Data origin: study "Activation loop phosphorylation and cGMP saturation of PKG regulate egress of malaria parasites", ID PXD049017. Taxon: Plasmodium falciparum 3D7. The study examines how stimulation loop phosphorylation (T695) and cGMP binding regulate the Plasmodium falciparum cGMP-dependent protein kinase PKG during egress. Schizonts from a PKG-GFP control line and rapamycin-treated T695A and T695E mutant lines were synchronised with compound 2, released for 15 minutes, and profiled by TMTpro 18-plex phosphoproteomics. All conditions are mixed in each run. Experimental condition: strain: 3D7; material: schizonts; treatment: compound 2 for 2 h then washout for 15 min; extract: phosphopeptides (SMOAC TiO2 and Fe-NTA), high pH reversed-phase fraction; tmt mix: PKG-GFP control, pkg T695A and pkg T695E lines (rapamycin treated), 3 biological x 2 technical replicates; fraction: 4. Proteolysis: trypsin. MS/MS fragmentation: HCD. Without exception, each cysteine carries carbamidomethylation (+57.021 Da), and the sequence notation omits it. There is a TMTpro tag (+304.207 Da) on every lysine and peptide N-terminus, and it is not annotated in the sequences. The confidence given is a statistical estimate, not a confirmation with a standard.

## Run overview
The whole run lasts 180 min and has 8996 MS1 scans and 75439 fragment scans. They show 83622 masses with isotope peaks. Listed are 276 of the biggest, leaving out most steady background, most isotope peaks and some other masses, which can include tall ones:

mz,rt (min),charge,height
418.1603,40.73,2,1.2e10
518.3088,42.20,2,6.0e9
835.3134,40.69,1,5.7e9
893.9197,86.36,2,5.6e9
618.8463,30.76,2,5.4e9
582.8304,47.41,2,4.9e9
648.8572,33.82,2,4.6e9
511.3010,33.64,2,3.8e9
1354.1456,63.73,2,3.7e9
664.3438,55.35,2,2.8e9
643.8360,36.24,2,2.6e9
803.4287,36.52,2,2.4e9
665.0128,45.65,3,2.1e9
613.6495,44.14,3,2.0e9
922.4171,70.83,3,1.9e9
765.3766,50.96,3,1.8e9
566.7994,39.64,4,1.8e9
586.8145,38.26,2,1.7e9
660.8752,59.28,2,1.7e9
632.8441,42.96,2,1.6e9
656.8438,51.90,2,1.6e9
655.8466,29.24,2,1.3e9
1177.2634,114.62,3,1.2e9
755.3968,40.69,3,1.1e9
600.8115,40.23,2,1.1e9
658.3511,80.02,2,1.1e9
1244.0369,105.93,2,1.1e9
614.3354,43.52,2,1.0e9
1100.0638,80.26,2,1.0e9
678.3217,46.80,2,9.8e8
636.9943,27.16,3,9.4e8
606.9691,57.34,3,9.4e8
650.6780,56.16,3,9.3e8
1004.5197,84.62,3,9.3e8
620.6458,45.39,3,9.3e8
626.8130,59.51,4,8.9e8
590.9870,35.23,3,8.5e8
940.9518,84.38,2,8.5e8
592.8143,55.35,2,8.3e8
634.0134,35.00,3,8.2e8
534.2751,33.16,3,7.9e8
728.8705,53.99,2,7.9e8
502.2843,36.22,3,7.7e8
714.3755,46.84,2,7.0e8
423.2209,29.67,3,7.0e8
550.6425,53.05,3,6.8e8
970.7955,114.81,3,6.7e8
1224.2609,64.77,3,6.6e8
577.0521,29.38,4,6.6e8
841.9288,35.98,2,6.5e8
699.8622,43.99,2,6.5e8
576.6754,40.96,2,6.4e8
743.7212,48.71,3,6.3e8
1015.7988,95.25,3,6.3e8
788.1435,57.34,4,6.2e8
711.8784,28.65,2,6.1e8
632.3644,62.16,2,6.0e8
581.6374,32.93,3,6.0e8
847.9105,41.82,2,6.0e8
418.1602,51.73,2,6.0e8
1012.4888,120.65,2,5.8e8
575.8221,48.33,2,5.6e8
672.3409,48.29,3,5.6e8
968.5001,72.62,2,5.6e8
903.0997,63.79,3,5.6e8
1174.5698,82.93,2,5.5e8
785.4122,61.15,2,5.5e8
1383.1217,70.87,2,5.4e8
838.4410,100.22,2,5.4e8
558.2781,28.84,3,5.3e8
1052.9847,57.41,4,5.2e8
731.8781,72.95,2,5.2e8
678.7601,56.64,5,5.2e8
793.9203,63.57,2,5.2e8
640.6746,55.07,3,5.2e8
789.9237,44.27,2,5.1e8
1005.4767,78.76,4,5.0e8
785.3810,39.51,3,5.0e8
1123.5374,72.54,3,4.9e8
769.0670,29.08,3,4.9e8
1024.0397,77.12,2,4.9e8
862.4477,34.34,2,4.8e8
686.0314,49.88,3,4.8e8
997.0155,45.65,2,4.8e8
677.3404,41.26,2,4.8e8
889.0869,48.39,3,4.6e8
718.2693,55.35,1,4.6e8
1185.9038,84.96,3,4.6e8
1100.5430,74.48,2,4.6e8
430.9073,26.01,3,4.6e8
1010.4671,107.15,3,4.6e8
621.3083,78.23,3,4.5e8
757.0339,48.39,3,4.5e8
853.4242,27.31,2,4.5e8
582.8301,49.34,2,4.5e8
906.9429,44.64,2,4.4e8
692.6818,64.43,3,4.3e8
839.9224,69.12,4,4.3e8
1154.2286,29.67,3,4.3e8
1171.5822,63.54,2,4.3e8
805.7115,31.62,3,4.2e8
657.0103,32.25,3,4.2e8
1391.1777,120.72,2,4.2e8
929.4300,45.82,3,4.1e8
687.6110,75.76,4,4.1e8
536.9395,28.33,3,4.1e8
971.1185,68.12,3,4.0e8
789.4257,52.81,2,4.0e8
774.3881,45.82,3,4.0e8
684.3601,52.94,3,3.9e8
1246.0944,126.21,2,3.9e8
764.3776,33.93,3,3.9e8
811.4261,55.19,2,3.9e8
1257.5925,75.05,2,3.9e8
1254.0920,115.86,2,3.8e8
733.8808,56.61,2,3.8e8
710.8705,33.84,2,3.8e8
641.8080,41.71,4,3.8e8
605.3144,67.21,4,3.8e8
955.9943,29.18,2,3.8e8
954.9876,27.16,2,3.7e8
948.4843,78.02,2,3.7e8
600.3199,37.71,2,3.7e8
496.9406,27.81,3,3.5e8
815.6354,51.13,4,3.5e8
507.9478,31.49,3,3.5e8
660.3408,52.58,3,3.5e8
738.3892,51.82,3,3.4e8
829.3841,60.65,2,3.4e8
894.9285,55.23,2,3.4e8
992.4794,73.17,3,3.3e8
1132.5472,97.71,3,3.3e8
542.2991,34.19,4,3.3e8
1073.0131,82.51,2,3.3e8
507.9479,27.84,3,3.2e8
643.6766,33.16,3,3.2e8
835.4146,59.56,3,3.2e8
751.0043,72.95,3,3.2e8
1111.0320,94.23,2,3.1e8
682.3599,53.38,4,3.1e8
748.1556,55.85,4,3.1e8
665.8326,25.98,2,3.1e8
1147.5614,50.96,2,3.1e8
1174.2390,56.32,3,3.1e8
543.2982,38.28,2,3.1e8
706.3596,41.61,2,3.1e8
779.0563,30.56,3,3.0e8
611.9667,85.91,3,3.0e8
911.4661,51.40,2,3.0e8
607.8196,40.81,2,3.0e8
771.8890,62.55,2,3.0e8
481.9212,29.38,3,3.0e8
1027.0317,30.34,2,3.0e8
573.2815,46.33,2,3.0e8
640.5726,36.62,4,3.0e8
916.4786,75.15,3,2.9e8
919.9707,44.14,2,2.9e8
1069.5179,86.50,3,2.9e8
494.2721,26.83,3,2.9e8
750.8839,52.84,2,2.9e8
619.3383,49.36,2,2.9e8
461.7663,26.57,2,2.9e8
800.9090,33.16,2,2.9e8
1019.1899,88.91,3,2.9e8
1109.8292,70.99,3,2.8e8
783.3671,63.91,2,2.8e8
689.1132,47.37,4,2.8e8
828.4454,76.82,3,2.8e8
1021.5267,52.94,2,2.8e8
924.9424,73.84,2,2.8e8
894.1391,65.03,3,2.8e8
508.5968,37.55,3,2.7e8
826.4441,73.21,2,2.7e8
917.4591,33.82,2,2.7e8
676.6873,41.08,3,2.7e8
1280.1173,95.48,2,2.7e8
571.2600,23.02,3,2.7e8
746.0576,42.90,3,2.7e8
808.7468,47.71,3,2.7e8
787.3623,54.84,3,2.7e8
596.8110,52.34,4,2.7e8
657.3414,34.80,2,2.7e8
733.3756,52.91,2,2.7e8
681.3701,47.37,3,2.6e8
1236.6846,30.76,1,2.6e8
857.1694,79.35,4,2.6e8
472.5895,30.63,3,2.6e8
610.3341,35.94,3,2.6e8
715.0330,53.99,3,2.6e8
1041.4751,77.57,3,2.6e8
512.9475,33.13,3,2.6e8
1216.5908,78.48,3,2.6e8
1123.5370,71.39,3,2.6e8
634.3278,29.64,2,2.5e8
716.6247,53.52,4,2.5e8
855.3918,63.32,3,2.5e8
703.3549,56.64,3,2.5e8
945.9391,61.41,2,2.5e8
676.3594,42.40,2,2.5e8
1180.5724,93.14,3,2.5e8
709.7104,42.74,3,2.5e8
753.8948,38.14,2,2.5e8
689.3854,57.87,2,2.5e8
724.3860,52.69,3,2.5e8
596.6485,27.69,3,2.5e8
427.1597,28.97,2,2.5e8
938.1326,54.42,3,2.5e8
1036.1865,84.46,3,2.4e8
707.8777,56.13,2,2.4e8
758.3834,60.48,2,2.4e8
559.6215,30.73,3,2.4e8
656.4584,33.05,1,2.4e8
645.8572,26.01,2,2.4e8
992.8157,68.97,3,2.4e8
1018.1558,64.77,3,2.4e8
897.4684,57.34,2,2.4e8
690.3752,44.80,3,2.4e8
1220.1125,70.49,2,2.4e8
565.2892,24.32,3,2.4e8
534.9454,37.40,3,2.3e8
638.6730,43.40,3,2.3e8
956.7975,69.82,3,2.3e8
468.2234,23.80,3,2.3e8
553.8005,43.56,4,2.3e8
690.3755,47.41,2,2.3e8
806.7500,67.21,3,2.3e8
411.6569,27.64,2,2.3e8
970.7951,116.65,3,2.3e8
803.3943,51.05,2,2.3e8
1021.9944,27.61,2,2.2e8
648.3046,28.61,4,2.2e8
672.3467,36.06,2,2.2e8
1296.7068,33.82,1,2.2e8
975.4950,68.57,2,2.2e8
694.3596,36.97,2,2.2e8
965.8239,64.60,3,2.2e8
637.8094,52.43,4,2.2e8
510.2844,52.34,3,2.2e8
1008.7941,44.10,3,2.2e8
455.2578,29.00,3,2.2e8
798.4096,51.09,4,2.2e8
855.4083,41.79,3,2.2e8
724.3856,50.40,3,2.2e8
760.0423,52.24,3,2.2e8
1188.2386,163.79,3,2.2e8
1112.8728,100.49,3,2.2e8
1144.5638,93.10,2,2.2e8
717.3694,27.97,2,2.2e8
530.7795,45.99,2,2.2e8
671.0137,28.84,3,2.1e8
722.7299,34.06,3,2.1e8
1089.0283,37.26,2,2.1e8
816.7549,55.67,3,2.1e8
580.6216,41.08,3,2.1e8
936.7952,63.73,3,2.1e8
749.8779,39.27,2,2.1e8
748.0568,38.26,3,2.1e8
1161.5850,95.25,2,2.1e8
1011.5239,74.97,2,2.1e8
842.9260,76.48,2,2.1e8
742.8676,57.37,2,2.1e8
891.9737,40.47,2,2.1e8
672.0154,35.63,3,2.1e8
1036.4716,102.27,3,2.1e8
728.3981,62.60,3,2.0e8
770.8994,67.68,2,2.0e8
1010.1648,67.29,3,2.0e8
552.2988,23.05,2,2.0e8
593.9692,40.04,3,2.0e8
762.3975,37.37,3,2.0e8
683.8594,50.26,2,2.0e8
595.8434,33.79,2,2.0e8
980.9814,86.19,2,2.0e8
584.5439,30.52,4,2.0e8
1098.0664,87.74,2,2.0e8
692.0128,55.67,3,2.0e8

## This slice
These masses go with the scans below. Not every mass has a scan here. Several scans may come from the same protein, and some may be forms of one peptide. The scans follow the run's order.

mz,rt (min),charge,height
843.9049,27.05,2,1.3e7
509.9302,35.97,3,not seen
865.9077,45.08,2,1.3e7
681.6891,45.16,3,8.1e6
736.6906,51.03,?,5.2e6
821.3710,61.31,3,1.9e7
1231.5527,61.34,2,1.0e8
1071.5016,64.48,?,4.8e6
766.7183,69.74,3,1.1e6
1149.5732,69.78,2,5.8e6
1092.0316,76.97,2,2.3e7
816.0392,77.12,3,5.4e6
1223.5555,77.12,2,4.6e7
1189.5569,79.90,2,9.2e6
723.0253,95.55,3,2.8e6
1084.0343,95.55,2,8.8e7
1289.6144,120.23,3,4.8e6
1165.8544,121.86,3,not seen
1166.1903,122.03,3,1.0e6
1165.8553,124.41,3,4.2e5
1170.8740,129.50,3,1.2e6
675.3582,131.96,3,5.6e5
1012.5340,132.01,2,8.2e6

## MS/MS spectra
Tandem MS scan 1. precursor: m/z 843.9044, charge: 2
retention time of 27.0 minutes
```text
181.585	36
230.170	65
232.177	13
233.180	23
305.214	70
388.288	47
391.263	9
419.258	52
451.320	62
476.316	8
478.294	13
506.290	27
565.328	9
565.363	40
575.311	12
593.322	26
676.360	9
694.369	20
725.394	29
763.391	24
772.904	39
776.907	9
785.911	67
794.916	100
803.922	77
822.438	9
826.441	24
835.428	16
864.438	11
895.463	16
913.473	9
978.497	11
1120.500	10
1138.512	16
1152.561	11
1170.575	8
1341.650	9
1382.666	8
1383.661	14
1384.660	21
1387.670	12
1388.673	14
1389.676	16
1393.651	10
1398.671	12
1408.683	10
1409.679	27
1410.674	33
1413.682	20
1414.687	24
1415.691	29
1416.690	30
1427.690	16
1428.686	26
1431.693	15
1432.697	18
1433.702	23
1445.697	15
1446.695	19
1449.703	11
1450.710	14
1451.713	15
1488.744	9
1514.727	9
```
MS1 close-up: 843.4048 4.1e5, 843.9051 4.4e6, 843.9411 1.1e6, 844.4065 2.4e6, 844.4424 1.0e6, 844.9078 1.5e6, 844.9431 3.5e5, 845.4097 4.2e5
Fragment assignments:
305.214,tag ion
391.263,a1
419.258,b1
451.320,y1
478.294,a2
506.290,b2
565.328,a3
565.363,y2
575.311,b3-H2O
593.322,b3
676.360,b4-H2O
694.369,b4
725.394,y3
763.391,b5-H3PO4
794.916,prec-H3PO4++
826.441,y4
864.438,b6-H3PO4
895.463,y5-H3PO4
1138.512,b8-H3PO4
1170.575,y8-H3PO4
What it could be:
1. NSSTS(+79.97)TCNK - 0.85
2. NSST(+79.97)STCNK - 0.10
From: Uncharacterized protein (PF3D7_0108300, Q8I259)

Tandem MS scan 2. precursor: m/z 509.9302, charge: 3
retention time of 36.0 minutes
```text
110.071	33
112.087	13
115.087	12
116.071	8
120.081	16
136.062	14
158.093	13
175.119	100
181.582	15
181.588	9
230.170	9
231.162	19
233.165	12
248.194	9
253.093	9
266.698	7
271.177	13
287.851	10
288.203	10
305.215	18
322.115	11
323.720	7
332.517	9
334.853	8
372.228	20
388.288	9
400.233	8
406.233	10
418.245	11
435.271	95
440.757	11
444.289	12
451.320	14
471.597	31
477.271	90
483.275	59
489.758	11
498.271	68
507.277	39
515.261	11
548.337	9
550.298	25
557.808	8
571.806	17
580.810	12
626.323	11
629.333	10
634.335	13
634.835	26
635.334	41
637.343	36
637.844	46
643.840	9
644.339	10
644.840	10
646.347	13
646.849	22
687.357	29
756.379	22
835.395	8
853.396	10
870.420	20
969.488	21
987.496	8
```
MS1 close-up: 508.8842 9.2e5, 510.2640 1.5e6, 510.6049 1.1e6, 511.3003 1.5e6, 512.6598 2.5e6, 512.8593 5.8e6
Fragment assignments:
110.071,imm(H)
112.087,imm(R-NH3)
120.081,imm(F)
158.093,y1-NH3
175.119,y1
231.162,b1++
253.093,int. HD
271.177,y2-NH3
288.203,y2
305.215,tag ion
372.228,b4-H3PO4++
418.245,y3-NH3
435.271,y3
440.757,b5-H3PO4++
477.271,prec-H3PO4+++
498.271,b6-H3PO4++
550.298,y4
571.806,b7-H3PO4++
687.357,y5
756.379,y6-H3PO4
870.420,y7-H3PO4
969.488,y8-H3PO4
What it could be:
1. RVNS(+79.97)HDFIR - 0.99
From: Erythrocyte binding antigen-140 (PF3D7_1301600, Q76NM5)

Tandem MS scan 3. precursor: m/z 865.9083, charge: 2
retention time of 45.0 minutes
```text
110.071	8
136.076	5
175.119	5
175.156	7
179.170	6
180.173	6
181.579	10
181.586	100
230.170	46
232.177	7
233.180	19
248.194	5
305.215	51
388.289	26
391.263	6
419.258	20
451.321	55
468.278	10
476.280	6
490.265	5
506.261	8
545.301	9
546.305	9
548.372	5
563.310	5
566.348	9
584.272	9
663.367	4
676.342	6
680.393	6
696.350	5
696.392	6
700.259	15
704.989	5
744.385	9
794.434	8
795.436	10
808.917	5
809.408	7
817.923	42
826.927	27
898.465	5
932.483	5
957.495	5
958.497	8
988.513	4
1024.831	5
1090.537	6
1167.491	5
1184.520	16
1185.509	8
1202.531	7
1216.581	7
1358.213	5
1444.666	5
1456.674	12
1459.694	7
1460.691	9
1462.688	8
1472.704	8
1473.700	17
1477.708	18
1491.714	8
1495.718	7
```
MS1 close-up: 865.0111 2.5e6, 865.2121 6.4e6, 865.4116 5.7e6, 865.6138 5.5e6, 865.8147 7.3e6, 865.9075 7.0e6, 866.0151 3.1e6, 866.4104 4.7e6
Fragment assignments:
136.076,imm(Y)
305.215,tag ion
391.263,a1
419.258,b1
451.321,y1
476.280,b2
545.301,b3-H3PO4
566.348,y2
663.367,y3-NH3
676.342,b4-H3PO4
680.393,y3
794.434,y4
957.495,y5
What it could be:
1. NGS(+79.97)MYNNDK - 0.90
2. NGSMY(+79.97)NNDK - 0.05
From: Merozoite surface protein 6 (PF3D7_1035500, Q8IJ54)

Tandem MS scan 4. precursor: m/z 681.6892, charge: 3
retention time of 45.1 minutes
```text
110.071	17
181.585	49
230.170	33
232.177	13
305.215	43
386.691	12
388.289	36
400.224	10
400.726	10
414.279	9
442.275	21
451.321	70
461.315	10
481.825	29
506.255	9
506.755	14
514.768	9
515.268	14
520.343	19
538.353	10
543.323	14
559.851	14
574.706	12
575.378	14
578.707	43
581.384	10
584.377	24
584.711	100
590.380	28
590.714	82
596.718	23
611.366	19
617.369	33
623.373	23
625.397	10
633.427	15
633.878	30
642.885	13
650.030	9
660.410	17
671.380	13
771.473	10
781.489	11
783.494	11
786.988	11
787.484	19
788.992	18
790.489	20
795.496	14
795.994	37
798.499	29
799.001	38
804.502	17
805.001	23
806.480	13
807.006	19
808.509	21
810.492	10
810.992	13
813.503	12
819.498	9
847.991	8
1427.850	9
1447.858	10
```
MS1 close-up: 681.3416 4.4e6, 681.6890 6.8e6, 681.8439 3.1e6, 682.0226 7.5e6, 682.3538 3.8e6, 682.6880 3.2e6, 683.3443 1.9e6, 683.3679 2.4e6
Fragment assignments:
110.071,imm(H)
305.215,tag ion
400.224,b4++
400.726,b4++ isotope
414.279,a1
442.275,b1
451.321,y1
543.323,b2
633.427,y3-H3PO4
671.380,b3
What it could be:
1. HTQQNNLGDS(+79.97)LK - 0.65
From: Plasmodium RESA N-terminal domain-containing protein (PF3D7_1001000, Q8IK27), if the peptide is right

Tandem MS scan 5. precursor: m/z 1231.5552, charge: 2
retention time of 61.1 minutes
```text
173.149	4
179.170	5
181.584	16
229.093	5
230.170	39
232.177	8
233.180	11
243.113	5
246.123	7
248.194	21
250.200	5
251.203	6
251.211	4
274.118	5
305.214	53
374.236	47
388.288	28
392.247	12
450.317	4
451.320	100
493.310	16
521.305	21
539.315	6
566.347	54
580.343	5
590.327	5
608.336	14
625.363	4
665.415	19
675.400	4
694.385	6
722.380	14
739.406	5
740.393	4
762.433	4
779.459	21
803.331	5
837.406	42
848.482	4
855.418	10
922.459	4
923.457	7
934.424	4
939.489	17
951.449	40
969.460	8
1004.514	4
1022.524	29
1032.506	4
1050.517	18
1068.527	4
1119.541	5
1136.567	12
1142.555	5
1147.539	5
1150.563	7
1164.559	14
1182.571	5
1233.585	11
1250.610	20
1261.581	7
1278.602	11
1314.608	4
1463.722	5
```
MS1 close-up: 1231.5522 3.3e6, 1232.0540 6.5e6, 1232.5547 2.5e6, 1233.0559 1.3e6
Fragment assignments:
229.093,int. NN
305.214,tag ion
392.247,b1
451.320,y1
521.305,b2-H2O
539.315,b2
566.347,y2
608.336,b3-H3PO4
665.415,y3
722.380,b4-H3PO4
762.433,y4-NH3
779.459,y4
803.331,b4-NH3
837.406,b5-H3PO4
922.459,y5-NH3
939.489,y5
951.449,b6-H3PO4
1022.524,y6-CH4SO
1050.517,b7-H3PO4
1136.567,y7-CH4SO
1164.559,b8-H3PO4
1182.571,prec-H3PO4++
1250.610,y8-CH4SO
1278.602,b9-H3PO4
1314.608,y8
1463.722,y10-CH4SO
What it could be:
1. SFS(+79.97)NDNVNNM(+15.99)CNVDK - 0.90
2. S(+79.97)FSNDNVNNM(+15.99)CNVDK - 0.10
From: Uncharacterized protein (PF3D7_0108300, Q8I259)

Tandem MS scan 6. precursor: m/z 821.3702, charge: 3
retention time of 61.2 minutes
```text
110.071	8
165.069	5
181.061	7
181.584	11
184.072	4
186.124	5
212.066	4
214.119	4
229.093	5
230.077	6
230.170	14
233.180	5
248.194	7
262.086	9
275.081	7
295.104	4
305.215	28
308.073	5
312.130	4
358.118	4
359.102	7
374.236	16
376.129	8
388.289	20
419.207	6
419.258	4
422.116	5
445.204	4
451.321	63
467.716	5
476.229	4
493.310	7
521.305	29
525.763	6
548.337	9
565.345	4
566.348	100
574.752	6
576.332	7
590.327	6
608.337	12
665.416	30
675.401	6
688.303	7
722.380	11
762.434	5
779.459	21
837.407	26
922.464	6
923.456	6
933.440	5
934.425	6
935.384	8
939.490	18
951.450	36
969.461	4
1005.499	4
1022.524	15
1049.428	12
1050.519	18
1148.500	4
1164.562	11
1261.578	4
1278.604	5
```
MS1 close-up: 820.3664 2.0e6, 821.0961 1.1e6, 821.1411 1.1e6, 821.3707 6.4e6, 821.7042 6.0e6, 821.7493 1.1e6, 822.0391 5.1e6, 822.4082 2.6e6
Same neutral mass as scan 5, in a different charge state and at about the same time. A modification may sit on another residue here, which would move the fragments between the two sites. Recurring here: that scan's y1, y2, y3, y4 and y5.
Fragment assignments:
186.124,int. NV-CO
214.119,int. NV
229.093,int. NN
230.077,int. ND
262.086,int. NM(+15.99)
275.081,int. CN
305.215,tag ion
308.073,int. M(+15.99)C
376.129,int. NNM(+15.99)
422.116,int. NM(+15.99)C
451.321,y1
521.305,b2-H3PO4
548.337,y2-H2O
566.348,y2
608.337,b3-H3PO4
665.416,y3
688.303,b3-H2O
722.380,b4-H3PO4
762.434,y4-NH3
779.459,y4
837.407,b5-H3PO4
922.464,y5-NH3
935.384,b5
939.490,y5
951.450,b6-H3PO4
1022.524,y6-CH4SO
1049.428,b6
1050.519,b7-H3PO4
1148.500,b7
1164.562,b8-H3PO4
1278.604,b9-H3PO4
What it could be:
1. S(+79.97)FSNDNVNNM(+15.99)CNVDK - 0.98
From: Uncharacterized protein (PF3D7_0108300, Q8I259)

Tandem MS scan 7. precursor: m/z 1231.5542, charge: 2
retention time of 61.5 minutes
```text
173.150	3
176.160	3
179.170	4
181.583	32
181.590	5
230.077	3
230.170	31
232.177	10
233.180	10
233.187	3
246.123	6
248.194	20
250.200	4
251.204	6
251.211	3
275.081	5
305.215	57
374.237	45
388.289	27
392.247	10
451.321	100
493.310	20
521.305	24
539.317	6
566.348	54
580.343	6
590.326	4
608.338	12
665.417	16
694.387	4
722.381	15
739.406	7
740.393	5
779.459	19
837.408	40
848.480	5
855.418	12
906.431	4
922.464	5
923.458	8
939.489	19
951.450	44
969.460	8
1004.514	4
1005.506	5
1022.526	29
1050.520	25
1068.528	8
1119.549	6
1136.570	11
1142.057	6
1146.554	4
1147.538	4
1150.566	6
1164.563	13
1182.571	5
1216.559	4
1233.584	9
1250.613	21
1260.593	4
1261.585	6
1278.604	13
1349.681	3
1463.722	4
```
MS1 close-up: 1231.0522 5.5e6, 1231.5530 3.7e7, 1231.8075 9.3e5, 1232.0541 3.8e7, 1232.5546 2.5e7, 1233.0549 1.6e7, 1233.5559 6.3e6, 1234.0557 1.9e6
The same precursor as scan 5 and at about the same time. The peaks in common include scan 5's b1, b2, y1, y2, y3, y4 and y5.
Fragment assignments:
230.077,int. ND
275.081,int. CN
305.215,tag ion
392.247,b1
451.321,y1
521.305,b2-H2O
539.317,b2
566.348,y2
608.338,b3-H3PO4
665.417,y3
722.381,b4-H3PO4
779.459,y4
837.408,b5-H3PO4
922.464,y5-NH3
939.489,y5
951.450,b6-H3PO4
1022.526,y6-CH4SO
1050.520,b7-H3PO4
1136.570,y7-CH4SO
1164.563,b8-H3PO4
1182.571,prec-H3PO4++
1250.613,y8-CH4SO
1278.604,b9-H3PO4
1349.681,y9-CH4SO
1463.722,y10-CH4SO
What it could be:
1. SFS(+79.97)NDNVNNM(+15.99)CNVDK - 0.85
2. S(+79.97)FSNDNVNNM(+15.99)CNVDK - 0.10
From: Uncharacterized protein (PF3D7_0108300, Q8I259)

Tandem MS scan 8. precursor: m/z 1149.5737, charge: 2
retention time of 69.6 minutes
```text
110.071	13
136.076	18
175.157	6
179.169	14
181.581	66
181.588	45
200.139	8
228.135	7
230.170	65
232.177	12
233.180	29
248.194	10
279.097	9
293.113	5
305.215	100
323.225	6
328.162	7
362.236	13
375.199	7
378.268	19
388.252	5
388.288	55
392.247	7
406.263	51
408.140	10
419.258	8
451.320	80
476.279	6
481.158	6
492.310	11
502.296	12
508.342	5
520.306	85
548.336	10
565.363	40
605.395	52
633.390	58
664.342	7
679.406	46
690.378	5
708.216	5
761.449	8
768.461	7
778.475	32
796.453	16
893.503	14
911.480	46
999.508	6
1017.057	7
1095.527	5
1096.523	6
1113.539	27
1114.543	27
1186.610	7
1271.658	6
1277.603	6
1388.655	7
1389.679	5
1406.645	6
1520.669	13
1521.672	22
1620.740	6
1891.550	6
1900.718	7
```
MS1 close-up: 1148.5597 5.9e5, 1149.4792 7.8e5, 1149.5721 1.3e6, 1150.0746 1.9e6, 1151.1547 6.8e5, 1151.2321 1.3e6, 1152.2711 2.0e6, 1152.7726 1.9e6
Fragment assignments:
136.076,imm(Y)
200.139,int. NI-CO
228.135,int. NI
279.097,int. YD
293.113,int. YE
305.215,tag ion
328.162,int. VNN
378.268,a1
406.263,b1
408.140,int. DYE
451.320,y1
481.158,int. YDSD
492.310,a2
502.296,b2-H2O
520.306,b2
548.336,y2-NH3
565.363,y2
605.395,a3
633.390,b3
679.406,y3
761.449,y4-NH3
768.461,a4
778.475,y4
796.453,b4
893.503,y5
911.480,b5
1095.527,b7-H2O
1096.523,b7-H2O isotope
1113.539,b7
1114.543,b7 isotope
1520.669,b10
1521.672,b10 isotope
What it could be:
1. TNIYDSDYEDVNNK - 0.99
From: Erythrocyte binding antigen-140 (PF3D7_1301600, Q76NM5)

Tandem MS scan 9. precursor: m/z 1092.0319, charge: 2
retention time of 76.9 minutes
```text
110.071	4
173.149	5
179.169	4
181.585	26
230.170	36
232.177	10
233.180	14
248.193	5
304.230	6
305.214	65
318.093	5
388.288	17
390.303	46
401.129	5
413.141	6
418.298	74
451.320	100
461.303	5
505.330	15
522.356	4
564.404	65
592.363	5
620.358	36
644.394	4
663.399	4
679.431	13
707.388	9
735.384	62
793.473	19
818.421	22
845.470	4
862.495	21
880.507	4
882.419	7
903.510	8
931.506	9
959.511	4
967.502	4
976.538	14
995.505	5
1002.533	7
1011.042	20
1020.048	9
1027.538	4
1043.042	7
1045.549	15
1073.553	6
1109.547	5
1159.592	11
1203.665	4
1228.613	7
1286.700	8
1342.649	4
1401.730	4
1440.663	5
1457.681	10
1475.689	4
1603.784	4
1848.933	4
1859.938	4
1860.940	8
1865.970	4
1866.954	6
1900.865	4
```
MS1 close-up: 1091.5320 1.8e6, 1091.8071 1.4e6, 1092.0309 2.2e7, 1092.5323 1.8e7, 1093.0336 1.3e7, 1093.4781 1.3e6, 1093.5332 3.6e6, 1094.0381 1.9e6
Fragment assignments:
305.214,tag ion
318.093,int. SDD
390.303,a1
418.298,b1
451.320,y1
505.330,b2
564.404,y2
592.363,a3
620.358,b3
679.431,y3
707.388,a4
735.384,b4
793.473,y4
818.421,b5-CH4SO
862.495,y5-H3PO4
882.419,b5
931.506,b6-CH4SO
976.538,y6-H3PO4
995.505,b6
1043.042,prec-H3PO4++
1045.549,b7-CH4SO
1109.547,b7
1159.592,b8-CH4SO
1203.665,y8-H3PO4
What it could be:
1. ISDDM(+15.99)LNNS(+79.97)NDIK - 0.99
From: Uncharacterized protein (PF3D7_0108300, Q8I259)

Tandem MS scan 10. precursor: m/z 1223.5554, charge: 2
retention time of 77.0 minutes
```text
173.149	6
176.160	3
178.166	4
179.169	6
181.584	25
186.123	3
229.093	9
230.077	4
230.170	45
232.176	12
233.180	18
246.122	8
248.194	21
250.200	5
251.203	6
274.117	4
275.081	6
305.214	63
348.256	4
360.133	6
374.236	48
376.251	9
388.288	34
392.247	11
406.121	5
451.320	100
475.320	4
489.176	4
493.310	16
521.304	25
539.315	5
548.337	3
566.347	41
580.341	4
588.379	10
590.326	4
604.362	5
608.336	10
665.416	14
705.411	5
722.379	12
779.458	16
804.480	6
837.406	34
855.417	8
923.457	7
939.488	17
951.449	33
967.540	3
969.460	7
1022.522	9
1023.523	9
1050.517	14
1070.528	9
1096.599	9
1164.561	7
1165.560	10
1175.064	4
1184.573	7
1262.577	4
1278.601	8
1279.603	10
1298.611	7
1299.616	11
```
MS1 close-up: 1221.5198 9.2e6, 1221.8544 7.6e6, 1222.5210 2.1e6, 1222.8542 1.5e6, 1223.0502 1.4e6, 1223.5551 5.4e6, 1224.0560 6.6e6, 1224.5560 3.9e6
Relative to scan 6, the neutral mass is about 15.99 Da lighter. Recurring here: that scan's y1, y2, y3, y4 and y5.
Fragment assignments:
229.093,int. NN
230.077,int. ND
275.081,int. CN
305.214,tag ion
360.133,int. NNM
392.247,b1
406.121,int. NMC
451.320,y1
489.176,int. CNVD
521.304,b2-H2O
539.315,b2
548.337,y2-H2O
566.347,y2
608.336,b3-H3PO4
665.416,y3
722.379,b4-H3PO4
779.458,y4
837.406,b5-H3PO4
939.488,y5
951.449,b6-H3PO4
1050.517,b7-H3PO4
1070.528,y6
1164.561,b8-H3PO4
1184.573,y7
1278.601,b9-H3PO4
1279.603,b9-H3PO4 isotope
1298.611,y8
1299.616,y8 isotope
What it could be:
1. SFS(+79.97)NDNVNNMCNVDK - 0.85
2. S(+79.97)FSNDNVNNMCNVDK - 0.10
From: Uncharacterized protein (PF3D7_0108300, Q8I259)

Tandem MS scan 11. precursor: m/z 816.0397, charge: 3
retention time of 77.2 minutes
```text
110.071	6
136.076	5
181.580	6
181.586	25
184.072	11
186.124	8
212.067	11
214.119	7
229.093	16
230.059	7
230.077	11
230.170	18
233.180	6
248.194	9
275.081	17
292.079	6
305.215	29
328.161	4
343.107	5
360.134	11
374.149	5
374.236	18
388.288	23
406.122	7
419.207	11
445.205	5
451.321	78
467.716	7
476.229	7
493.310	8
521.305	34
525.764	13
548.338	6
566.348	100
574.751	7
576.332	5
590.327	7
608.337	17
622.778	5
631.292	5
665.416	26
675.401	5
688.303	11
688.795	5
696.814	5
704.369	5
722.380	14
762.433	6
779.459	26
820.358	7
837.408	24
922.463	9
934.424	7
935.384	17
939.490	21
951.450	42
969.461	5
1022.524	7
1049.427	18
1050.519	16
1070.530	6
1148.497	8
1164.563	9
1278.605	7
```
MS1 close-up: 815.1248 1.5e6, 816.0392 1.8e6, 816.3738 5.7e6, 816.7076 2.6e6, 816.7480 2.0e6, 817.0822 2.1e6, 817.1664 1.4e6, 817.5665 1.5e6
Same neutral mass as scan 10, in a different charge state and at about the same time. A modification may sit on another residue here, which would move the fragments between the two sites. Recurring here: that scan's y1, y2, y3, y4, y5 and y6.
Fragment assignments:
186.124,int. NV-CO
214.119,int. NV
229.093,int. NN
230.077,int. ND
275.081,int. CN
292.079,int. MC
305.215,tag ion
328.161,int. NVN
360.134,int. NNM
374.149,int. CNV
406.122,int. NMC
451.321,y1
521.305,b2-H3PO4
548.338,y2-H2O
566.348,y2
608.337,b3-H3PO4
665.416,y3
688.303,b3-H2O
722.380,b4-H3PO4
762.433,y4-NH3
779.459,y4
820.358,b4
837.408,b5-H3PO4
922.463,y5-NH3
935.384,b5
939.490,y5
951.450,b6-H3PO4
1049.427,b6
1050.519,b7-H3PO4
1070.530,y6
1148.497,b7
1164.563,b8-H3PO4
1278.605,b9-H3PO4
What it could be:
1. S(+79.97)FSNDNVNNMCNVDK - 0.98
From: Uncharacterized protein (PF3D7_0108300, Q8I259)

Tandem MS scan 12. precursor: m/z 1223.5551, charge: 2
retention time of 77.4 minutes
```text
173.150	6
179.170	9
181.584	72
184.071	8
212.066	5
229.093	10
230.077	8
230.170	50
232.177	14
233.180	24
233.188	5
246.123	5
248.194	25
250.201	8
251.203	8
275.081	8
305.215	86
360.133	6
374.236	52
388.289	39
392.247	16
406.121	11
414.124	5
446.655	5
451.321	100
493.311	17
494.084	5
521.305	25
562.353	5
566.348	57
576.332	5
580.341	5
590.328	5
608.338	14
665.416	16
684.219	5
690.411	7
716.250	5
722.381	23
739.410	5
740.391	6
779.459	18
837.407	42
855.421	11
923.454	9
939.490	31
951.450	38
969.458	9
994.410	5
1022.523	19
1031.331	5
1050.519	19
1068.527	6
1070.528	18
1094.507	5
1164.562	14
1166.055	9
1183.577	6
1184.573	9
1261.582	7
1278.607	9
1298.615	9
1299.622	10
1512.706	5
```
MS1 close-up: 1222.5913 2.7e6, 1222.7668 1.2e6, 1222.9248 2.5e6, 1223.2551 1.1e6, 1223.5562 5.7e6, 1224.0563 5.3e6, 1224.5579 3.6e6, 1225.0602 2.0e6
The same precursor as scan 10 and at about the same time. Shared peaks include scan 10's y1, y2, y3, y4, y5, y6, y7 and y8.
Fragment assignments:
229.093,int. NN
230.077,int. ND
275.081,int. CN
305.215,tag ion
360.133,int. NNM
392.247,b1
406.121,int. NMC
451.321,y1
521.305,b2-H2O
566.348,y2
608.338,b3-H3PO4
665.416,y3
722.381,b4-H3PO4
779.459,y4
837.407,b5-H3PO4
939.490,y5
951.450,b6-H3PO4
1050.519,b7-H3PO4
1070.528,y6
1164.562,b8-H3PO4
1184.573,y7
1278.607,b9-H3PO4
1298.615,y8
1299.622,y8 isotope
What it could be:
1. SFS(+79.97)NDNVNNMCNVDK - 0.55
2. S(+79.97)FSNDNVNNMCNVDK - 0.45
From: Uncharacterized protein (PF3D7_0108300, Q8I259)

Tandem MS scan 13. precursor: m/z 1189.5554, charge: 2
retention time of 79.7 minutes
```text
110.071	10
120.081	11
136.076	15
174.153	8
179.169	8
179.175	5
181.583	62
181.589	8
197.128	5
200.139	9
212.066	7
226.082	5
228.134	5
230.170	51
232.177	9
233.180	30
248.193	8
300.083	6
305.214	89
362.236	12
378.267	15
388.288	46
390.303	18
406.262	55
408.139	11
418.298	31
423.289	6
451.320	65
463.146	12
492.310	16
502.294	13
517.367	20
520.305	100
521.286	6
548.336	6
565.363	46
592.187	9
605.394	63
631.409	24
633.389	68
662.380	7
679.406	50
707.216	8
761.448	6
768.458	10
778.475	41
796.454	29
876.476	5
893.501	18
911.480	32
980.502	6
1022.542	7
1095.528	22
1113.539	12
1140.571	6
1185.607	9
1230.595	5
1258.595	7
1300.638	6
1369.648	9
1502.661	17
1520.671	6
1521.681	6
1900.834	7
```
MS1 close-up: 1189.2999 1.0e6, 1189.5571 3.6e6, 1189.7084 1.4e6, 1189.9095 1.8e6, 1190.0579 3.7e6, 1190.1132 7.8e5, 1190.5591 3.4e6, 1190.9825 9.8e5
Relative to scan 8, this peptide measures about 79.96 Da heavier. The peaks in common include that scan's b3, b4, b5, y1, y2, y3, y4 and y5.
Fragment assignments:
136.076,imm(Y)
200.139,int. NI-CO
228.134,int. NI
305.214,tag ion
378.267,a1
406.262,b1
408.139,int. DYE
451.320,y1
492.310,a2
502.294,b2-H2O
520.305,b2
548.336,y2-NH3
565.363,y2
605.394,a3
633.389,b3
662.380,y3-NH3
679.406,y3
761.448,y4-NH3
768.458,a4
778.475,y4
796.454,b4
876.476,y5-NH3
893.501,y5
911.480,b5
980.502,b6-H3PO4
1022.542,y6
1095.528,b7-H3PO4
1140.571,prec-H3PO4++
1185.607,y7
1258.595,b8-H3PO4
1300.638,y8
1369.648,y9-H3PO4
1502.661,b10-H3PO4
What it could be:
1. TNIYDS(+79.97)DYEDVNNK - 0.99
From: Erythrocyte binding antigen-140 (PF3D7_1301600, Q76NM5)

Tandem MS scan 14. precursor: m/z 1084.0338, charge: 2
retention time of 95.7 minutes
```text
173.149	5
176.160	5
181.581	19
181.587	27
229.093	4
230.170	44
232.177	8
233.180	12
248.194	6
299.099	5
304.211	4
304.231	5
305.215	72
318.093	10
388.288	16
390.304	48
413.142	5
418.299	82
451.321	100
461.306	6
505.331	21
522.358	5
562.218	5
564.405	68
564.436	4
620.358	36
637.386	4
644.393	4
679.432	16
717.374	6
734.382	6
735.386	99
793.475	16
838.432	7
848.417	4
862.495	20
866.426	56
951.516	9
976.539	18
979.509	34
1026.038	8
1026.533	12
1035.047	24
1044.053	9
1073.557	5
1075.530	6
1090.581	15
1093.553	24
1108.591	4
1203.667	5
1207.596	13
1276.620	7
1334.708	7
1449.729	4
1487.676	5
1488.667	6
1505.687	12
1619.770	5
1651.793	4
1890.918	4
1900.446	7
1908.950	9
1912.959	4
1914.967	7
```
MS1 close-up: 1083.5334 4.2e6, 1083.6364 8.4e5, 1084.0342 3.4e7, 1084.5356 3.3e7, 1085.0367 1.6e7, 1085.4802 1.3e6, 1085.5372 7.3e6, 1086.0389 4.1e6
Against scan 9, the neutral mass is about 16.00 Da lighter. Shared peaks include scan 9's b1, b2, b3, b4, y1, y2, y3 and y4. Moved by the same mass: scan 9's b5 to 866.426, b6 to 979.509, b7 to 1093.553.
Fragment assignments:
229.093,int. NN
305.215,tag ion
318.093,int. SDD
390.304,a1
418.299,b1
451.321,y1
505.331,b2
564.405,y2
620.358,b3
679.432,y3
717.374,b4-H2O
735.386,b4
793.475,y4
838.432,a5
848.417,b5-H2O
862.495,y5-H3PO4
866.426,b5
951.516,a6
976.539,y6-H3PO4
979.509,b6
1035.047,prec-H3PO4++
1075.530,prec-NH3++
1090.581,y7-H3PO4
1093.553,b7
1203.667,y8-H3PO4
1207.596,b8
1276.620,b9-H3PO4
1334.708,y9-H3PO4
1449.729,y10-H3PO4
1505.687,b11-H3PO4
1651.793,y12-H3PO4
What it could be:
1. ISDDMLNNS(+79.97)NDIK - 0.99
From: Uncharacterized protein (PF3D7_0108300, Q8I259)

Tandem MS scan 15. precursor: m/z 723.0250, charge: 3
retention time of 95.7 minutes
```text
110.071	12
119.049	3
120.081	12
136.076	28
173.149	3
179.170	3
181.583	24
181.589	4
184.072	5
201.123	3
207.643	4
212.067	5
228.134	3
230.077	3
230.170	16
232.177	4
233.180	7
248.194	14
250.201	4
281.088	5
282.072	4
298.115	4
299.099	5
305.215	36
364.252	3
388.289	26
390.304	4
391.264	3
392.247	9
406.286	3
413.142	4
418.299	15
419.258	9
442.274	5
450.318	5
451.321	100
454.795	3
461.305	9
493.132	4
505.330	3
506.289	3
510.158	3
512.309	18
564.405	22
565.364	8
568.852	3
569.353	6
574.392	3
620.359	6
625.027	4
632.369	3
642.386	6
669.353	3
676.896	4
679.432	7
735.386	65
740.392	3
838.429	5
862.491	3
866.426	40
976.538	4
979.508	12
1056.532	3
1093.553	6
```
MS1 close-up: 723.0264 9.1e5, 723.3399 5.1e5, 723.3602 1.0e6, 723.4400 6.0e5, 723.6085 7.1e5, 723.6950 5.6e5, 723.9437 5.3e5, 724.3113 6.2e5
The same neutral mass as scan 14, at another charge and at about the same time. Shared peaks include scan 14's b3, b4, b5, b6, b7, y1, y2 and y3.
Fragment assignments:
228.134,int. LN
230.077,int. ND
305.215,tag ion
390.304,a1
418.299,b1
451.321,y1
505.330,b2
510.158,int. S(+79.97)NDI
564.405,y2
620.359,b3
679.432,y3
735.386,b4
838.429,a5
862.491,y5-H3PO4
866.426,b5
976.538,y6-H3PO4
979.508,b6
1093.553,b7
What it could be:
1. ISDDMLNNS(+79.97)NDIK - 0.99
From: Uncharacterized protein (PF3D7_0108300, Q8I259)

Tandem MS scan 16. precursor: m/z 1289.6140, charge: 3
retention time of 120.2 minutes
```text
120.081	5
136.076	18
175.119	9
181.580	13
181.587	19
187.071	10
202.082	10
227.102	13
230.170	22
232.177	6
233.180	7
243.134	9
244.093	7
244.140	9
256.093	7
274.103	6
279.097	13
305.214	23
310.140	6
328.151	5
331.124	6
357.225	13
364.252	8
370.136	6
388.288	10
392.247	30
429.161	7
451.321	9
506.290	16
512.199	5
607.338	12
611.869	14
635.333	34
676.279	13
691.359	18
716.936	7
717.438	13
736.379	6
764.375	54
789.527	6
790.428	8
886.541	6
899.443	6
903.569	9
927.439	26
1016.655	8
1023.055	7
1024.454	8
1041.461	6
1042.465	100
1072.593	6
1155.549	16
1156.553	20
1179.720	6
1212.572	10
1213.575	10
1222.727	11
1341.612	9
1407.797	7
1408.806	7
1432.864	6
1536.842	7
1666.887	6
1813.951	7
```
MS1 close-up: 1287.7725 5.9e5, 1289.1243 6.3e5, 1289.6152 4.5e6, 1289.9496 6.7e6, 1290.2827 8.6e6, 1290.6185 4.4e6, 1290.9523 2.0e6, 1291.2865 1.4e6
Fragment assignments:
120.081,imm(F)
136.076,imm(Y)
175.119,y1
187.071,int. GE
202.082,int. SN
243.134,int. IE
244.093,int. NE
244.140,y2-H3PO4
256.093,int. GES-H2O
274.103,int. GES
279.097,int. YD
305.214,tag ion
331.124,int. ESN
357.225,y3-H3PO4
364.252,a1
392.247,b1
506.290,b2
607.338,a3
635.333,b3
736.379,a4
764.375,b4
789.527,y4-H3PO4
899.443,a5
903.569,y5-H3PO4
927.439,b5
1016.655,y6-H3PO4
1024.454,b6-H2O
1042.465,b6
1155.549,b7
1156.553,b7 isotope
1179.720,y7-H3PO4
1212.572,b8
1213.575,b8 isotope
1341.612,b9
1407.797,y9-H3PO4
1408.806,y9-H3PO4 isotope
1536.842,y10-H3PO4
What it could be:
1. SNEEYDIGESNIEATFEENNYLNKLS(+79.97)R - 0.99
From: Erythrocyte binding antigen-140 (PF3D7_1301600, Q76NM5)

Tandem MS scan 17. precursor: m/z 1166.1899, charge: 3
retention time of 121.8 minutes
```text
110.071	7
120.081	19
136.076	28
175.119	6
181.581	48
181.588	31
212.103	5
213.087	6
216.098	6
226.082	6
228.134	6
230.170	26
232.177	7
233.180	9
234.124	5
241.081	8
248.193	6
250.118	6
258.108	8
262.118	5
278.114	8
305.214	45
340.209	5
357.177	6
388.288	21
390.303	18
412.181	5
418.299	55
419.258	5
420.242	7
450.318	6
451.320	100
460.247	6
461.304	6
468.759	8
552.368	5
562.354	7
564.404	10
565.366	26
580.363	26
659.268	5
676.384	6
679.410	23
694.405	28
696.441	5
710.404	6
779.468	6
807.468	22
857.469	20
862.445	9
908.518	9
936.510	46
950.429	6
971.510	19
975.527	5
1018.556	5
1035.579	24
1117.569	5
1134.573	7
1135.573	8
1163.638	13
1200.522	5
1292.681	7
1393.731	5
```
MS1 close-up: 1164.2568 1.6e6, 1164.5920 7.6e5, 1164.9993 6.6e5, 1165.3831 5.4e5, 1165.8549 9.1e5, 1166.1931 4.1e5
Fragment assignments:
120.081,imm(F)
136.076,imm(Y)
216.098,int. TN
228.134,int. VQ
234.124,int. FN-CO
250.118,int. YN-CO
258.108,int. QE
262.118,int. FN
278.114,int. YN
305.214,tag ion
357.177,int. QEV
390.303,a1
418.299,b1
451.320,y1
562.354,y2-H2O
565.366,b2
580.363,y2
679.410,b3
694.405,y3
779.468,a4
807.468,b4
857.469,y4
908.518,a5
936.510,b5
971.510,y5
1018.556,b6-NH3
1035.579,b6
1134.573,y6
1135.573,y6 isotope
1163.638,b7
1292.681,b8
1393.731,b9
What it could be:
1. IFNQEVQETNIS(+79.97)DYS(+79.97)EYNYNEK selected as M+1 - 0.45
2. IFNQEVQETNISDY(+79.97)S(+79.97)EYNYNEK selected as M+1 - 0.25
3. IFNQEVQETNIS(+79.97)DY(+79.97)SEYNYNEK selected as M+1 - 0.20
From: Erythrocyte binding antigen-140 (PF3D7_1301600, Q76NM5)

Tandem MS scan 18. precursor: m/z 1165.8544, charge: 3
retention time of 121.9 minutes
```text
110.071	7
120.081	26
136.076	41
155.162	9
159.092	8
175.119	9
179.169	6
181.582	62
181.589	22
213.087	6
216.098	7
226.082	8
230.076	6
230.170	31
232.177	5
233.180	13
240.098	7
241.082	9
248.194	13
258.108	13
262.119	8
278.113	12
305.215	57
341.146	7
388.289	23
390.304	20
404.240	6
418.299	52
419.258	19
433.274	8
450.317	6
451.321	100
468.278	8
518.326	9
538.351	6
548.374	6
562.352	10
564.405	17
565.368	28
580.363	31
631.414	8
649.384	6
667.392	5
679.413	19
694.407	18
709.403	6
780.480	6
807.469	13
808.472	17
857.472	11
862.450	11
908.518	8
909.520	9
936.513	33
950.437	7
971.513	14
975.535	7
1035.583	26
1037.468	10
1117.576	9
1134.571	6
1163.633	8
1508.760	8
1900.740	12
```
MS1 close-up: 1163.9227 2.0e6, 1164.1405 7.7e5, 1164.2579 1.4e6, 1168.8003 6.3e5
Fragment assignments:
120.081,imm(F)
136.076,imm(Y)
216.098,int. TN
240.098,int. QE-H2O
258.108,int. QE
262.119,int. FN
278.113,int. YN
305.215,tag ion
390.304,a1
418.299,b1
451.321,y1
562.352,y2-H2O
565.368,b2
580.363,y2
679.413,b3
694.407,y3
807.469,b4
857.472,y4
908.518,a5
936.513,b5
971.513,y5
1035.583,b6
1134.571,y6
1163.633,b7
What it could be:
1. IFNQEVQETNIS(+79.97)DYS(+79.97)EYNYNEK - 0.25
2. IFNQEVQET(+79.97)NIS(+79.97)DYSEYNYNEK - 0.25
3. IFNQEVQET(+79.97)NISDYS(+79.97)EYNYNEK - 0.20
4. IFNQEVQETNISDY(+79.97)S(+79.97)EYNYNEK - 0.10
From: Erythrocyte binding antigen-140 (PF3D7_1301600, Q76NM5), if the peptide is right

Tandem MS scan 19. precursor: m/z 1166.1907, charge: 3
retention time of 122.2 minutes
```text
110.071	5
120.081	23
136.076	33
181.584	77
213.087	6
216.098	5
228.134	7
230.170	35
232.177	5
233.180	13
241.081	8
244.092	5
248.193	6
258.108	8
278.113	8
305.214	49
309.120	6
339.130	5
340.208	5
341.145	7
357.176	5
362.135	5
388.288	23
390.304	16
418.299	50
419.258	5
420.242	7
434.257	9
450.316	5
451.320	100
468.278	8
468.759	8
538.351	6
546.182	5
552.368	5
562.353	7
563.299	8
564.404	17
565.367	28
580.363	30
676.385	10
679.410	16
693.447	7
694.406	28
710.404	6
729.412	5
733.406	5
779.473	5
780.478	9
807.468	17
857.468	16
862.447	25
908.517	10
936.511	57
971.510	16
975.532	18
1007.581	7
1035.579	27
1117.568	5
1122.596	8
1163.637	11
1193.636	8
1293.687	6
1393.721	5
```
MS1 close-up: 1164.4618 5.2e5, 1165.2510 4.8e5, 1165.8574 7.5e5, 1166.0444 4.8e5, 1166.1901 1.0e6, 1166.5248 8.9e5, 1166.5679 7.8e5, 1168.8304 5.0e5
Fragment assignments:
120.081,imm(F)
136.076,imm(Y)
216.098,int. TN
228.134,int. VQ
244.092,int. NE
258.108,int. QE
278.113,int. YN
305.214,tag ion
357.176,int. QEV
390.304,a1
418.299,b1
451.320,y1
562.353,y2-H2O
565.367,b2
580.363,y2
679.410,b3
694.406,y3
779.473,a4
780.478,a4 isotope
807.468,b4
857.468,y4
908.517,a5
936.511,b5
971.510,y5
1007.581,a6
1035.579,b6
1163.637,b7
1393.721,b9
What it could be:
1. IFNQEVQETNIS(+79.97)DYS(+79.97)EYNYNEK selected as M+1 - 0.30
2. IFNQEVQETNISDY(+79.97)S(+79.97)EYNYNEK selected as M+1 - 0.15
3. IFNQEVQETNISDYS(+79.97)EY(+79.97)NYNEK selected as M+1 - 0.15
4. IFNQEVQETNIS(+79.97)DYSEY(+79.97)NYNEK selected as M+1 - 0.10
From: Erythrocyte binding antigen-140 (PF3D7_1301600, Q76NM5), if the peptide is right

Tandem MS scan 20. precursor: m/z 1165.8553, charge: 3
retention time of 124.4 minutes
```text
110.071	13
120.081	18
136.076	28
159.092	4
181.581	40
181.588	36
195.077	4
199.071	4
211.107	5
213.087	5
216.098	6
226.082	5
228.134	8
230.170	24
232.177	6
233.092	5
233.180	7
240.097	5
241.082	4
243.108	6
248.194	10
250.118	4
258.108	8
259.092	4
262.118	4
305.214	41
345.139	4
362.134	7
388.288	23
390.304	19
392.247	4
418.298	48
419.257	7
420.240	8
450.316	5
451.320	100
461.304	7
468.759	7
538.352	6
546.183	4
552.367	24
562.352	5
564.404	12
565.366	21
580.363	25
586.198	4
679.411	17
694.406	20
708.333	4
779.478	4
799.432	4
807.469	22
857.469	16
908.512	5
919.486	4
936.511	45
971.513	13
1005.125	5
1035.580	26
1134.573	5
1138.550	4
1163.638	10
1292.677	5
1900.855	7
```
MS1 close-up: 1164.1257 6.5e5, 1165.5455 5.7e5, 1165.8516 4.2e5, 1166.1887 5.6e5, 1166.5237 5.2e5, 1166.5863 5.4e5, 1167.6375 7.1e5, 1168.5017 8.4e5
Fragment assignments:
120.081,imm(F)
136.076,imm(Y)
216.098,int. TN
228.134,int. VQ
240.097,int. QE-H2O
243.108,int. NQ
258.108,int. QE
262.118,int. FN
305.214,tag ion
345.139,int. ETN
390.304,a1
418.298,b1
451.320,y1
562.352,y2-H2O
565.366,b2
580.363,y2
679.411,b3
694.406,y3
779.478,a4
807.469,b4
857.469,y4
908.512,a5
919.486,b5-NH3
936.511,b5
971.513,y5
1035.580,b6
1134.573,y6
1163.638,b7
1292.677,b8
What it could be:
1. IFNQEVQETNIS(+79.97)DYS(+79.97)EYNYNEK - 0.30
2. IFNQEVQET(+79.97)NIS(+79.97)DYSEYNYNEK - 0.20
3. IFNQEVQET(+79.97)NISDYS(+79.97)EYNYNEK - 0.15
4. IFNQEVQETNISDY(+79.97)S(+79.97)EYNYNEK - 0.15
From: Erythrocyte binding antigen-140 (PF3D7_1301600, Q76NM5), if the peptide is right

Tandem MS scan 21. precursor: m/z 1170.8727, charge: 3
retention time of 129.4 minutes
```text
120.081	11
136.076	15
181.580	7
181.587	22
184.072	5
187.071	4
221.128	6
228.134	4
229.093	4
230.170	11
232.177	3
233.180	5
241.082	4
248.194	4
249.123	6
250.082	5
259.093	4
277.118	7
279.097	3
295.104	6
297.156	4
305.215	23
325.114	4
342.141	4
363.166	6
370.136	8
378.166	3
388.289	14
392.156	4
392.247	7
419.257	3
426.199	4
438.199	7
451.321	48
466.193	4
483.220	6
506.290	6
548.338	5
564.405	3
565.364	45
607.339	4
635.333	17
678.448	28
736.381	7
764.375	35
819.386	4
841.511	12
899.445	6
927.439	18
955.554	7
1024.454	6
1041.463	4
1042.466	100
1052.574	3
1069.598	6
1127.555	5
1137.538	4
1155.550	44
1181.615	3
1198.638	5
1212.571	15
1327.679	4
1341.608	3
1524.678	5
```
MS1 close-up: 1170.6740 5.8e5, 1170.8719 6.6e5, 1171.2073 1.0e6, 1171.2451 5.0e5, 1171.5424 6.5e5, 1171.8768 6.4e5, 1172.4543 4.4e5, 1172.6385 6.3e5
Relative to scan 16, the neutral mass is about 356.22 Da lighter. Shared peaks include scan 16's b2, b3, b4, b5, b6, b7, b8 and b9.
Fragment assignments:
120.081,imm(F)
136.076,imm(Y)
187.071,int. GE
221.128,int. TF-CO
228.134,int. NI
229.093,int. NN
241.082,int. EE-H2O
249.123,int. TF
259.093,int. EE
277.118,int. FE
279.097,int. YD
305.215,tag ion
378.166,int. TFE
392.156,int. NNY
392.247,b1
451.321,y1
506.290,b2
548.338,y2-NH3
565.364,y2
607.339,a3
635.333,b3
678.448,y3
736.381,a4
764.375,b4
841.511,y4
899.445,a5
927.439,b5
955.554,y5
1024.454,b6-H2O
1042.466,b6
1052.574,y6-NH3
1069.598,y6
1127.555,a7
1137.538,b7-H2O
1155.550,b7
1181.615,y7-NH3
1198.638,y7
1212.571,b8
1327.679,y8
1341.608,b9
1524.678,b11-H3PO4
What it could be:
1. SNEEYDIGES(+79.97)NIEATFEENNYLNK - 0.95
From: Erythrocyte binding antigen-140 (PF3D7_1301600, Q76NM5)

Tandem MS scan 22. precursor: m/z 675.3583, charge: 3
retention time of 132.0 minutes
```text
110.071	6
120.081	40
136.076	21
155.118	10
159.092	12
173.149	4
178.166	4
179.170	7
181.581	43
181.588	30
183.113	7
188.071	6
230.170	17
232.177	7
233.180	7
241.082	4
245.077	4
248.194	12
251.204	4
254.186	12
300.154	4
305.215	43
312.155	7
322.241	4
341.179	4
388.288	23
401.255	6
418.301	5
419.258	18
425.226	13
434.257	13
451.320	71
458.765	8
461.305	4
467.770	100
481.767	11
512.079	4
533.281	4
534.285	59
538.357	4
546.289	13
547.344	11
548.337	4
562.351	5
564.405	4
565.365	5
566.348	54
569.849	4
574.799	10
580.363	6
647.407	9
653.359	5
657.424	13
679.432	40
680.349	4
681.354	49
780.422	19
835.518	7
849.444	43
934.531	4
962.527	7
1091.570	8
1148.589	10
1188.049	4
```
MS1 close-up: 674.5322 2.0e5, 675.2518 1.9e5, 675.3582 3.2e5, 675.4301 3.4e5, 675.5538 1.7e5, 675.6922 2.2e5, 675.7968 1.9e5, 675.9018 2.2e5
Fragment assignments:
120.081,imm(F)
300.154,int. LEG
305.215,tag ion
419.258,b1
451.320,y1
534.285,b2
548.337,y2-H2O
566.348,y2
653.359,a3
679.432,y3
681.354,b3
780.422,b4
835.518,y5
849.444,b5-H3PO4
962.527,b6-H3PO4
1091.570,b7-H3PO4
1148.589,b8-H3PO4
What it could be:
1. NDFVS(+79.97)LEGVLDK - 0.99
From: Uncharacterized protein (PF3D7_0108300, Q8I259)

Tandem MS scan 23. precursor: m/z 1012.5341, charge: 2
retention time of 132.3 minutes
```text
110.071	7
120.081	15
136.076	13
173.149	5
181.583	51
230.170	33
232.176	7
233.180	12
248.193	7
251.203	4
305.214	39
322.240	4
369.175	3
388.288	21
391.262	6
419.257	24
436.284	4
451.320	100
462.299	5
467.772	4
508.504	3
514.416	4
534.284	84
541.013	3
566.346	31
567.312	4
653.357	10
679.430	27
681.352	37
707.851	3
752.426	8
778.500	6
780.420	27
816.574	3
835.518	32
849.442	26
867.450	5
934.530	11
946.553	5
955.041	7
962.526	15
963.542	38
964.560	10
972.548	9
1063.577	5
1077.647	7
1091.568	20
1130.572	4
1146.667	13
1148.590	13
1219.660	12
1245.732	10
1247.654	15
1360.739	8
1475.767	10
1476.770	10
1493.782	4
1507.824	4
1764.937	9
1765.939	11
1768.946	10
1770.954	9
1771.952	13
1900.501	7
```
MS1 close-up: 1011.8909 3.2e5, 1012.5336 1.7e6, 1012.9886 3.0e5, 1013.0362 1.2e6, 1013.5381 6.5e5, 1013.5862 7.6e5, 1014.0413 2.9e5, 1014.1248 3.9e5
The same neutral mass as scan 22, in a different charge state and at about the same time. Recurring here: that scan's b1, b2, b3, b4, y1, y2, y3 and y5.
Fragment assignments:
120.081,imm(F)
305.214,tag ion
391.262,a1
419.257,b1
451.320,y1
534.284,b2
566.346,y2
653.357,a3
679.430,y3
681.352,b3
752.426,a4
778.500,y4
780.420,b4
835.518,y5
849.442,b5-H3PO4
946.553,y6-H2O
962.526,b6-H3PO4
963.542,prec-H3PO4++
964.560,y6
1077.647,y7
1091.568,b7-H3PO4
1146.667,y8-H3PO4
1148.590,b8-H3PO4
1245.732,y9-H3PO4
1247.654,b9-H3PO4
1360.739,b10-H3PO4
1475.767,b11-H3PO4
1476.770,b11-H3PO4 isotope
1507.824,y11-H3PO4
What it could be:
1. NDFVS(+79.97)LEGVLDK - 0.99
From: Uncharacterized protein (PF3D7_0108300, Q8I259)

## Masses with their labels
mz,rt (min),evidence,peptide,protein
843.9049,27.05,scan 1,NSSTS(+79.97)TCNK (site uncertain),Uncharacterized protein (Q8I259)
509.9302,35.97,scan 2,RVNS(+79.97)HDFIR,Erythrocyte binding antigen-140 (Q76NM5)
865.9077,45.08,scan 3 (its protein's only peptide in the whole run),NGS(+79.97)MYNNDK (site uncertain),Merozoite surface protein 6 (Q8IJ54) (rests on one peptide)
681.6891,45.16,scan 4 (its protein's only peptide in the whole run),HTQQNNLGDS(+79.97)LK (uncertain),"Plasmodium RESA N-terminal domain-containing protein (Q8IK27), if the peptide is right (rests on one peptide)"
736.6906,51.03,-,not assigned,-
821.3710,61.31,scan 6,S(+79.97)FSNDNVNNM(+15.99)CNVDK,Uncharacterized protein (Q8I259)
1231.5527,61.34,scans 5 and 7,SFS(+79.97)NDNVNNM(+15.99)CNVDK (site uncertain),Uncharacterized protein (Q8I259)
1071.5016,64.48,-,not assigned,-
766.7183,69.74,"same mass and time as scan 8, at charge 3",TNIYDSDYEDVNNK,Erythrocyte binding antigen-140 (Q76NM5)
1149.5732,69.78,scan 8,TNIYDSDYEDVNNK,Erythrocyte binding antigen-140 (Q76NM5)
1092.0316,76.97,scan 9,ISDDM(+15.99)LNNS(+79.97)NDIK,Uncharacterized protein (Q8I259)
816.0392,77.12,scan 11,S(+79.97)FSNDNVNNMCNVDK,Uncharacterized protein (Q8I259)
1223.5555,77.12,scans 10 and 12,SFS(+79.97)NDNVNNMCNVDK (site uncertain),Uncharacterized protein (Q8I259)
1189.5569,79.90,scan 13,TNIYDS(+79.97)DYEDVNNK,Erythrocyte binding antigen-140 (Q76NM5)
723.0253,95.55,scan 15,ISDDMLNNS(+79.97)NDIK,Uncharacterized protein (Q8I259)
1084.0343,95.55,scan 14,ISDDMLNNS(+79.97)NDIK,Uncharacterized protein (Q8I259)
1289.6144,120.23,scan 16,SNEEYDIGESNIEATFEENNYLNKLS(+79.97)R,Erythrocyte binding antigen-140 (Q76NM5)
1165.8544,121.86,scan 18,IFNQEVQETNIS(+79.97)DYS(+79.97)EYNYNEK (only a guess),"Erythrocyte binding antigen-140 (Q76NM5), if the peptide is right"
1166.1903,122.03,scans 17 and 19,IFNQEVQETNIS(+79.97)DYS(+79.97)EYNYNEK selected as M+1 (site uncertain),Erythrocyte binding antigen-140 (Q76NM5)
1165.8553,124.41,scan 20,IFNQEVQETNIS(+79.97)DYS(+79.97)EYNYNEK (only a guess),"Erythrocyte binding antigen-140 (Q76NM5), if the peptide is right"
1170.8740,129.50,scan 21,SNEEYDIGES(+79.97)NIEATFEENNYLNK,Erythrocyte binding antigen-140 (Q76NM5)
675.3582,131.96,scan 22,NDFVS(+79.97)LEGVLDK,Uncharacterized protein (Q8I259)
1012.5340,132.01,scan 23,NDFVS(+79.97)LEGVLDK,Uncharacterized protein (Q8I259)

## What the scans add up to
- Scans 1, 5, 6, 7, 9, 10, 11, 12, 14, 15, 22 and 23: 4 peptides of Uncharacterized protein (PF3D7_0108300, Q8I259). These scans cover residues 252-263, 499-507, 937-949 and 1006-1020 of its 2221 residues.
- Scans 2, 8, 13, 16, 17 and 21: 5 peptides of Erythrocyte binding antigen-140 (PF3D7_1301600, Q76NM5). These scans cover residues 55-68, 975-983 and 1159-1207 of its 1210 residues. Scans 18, 19 and 20 may belong here too.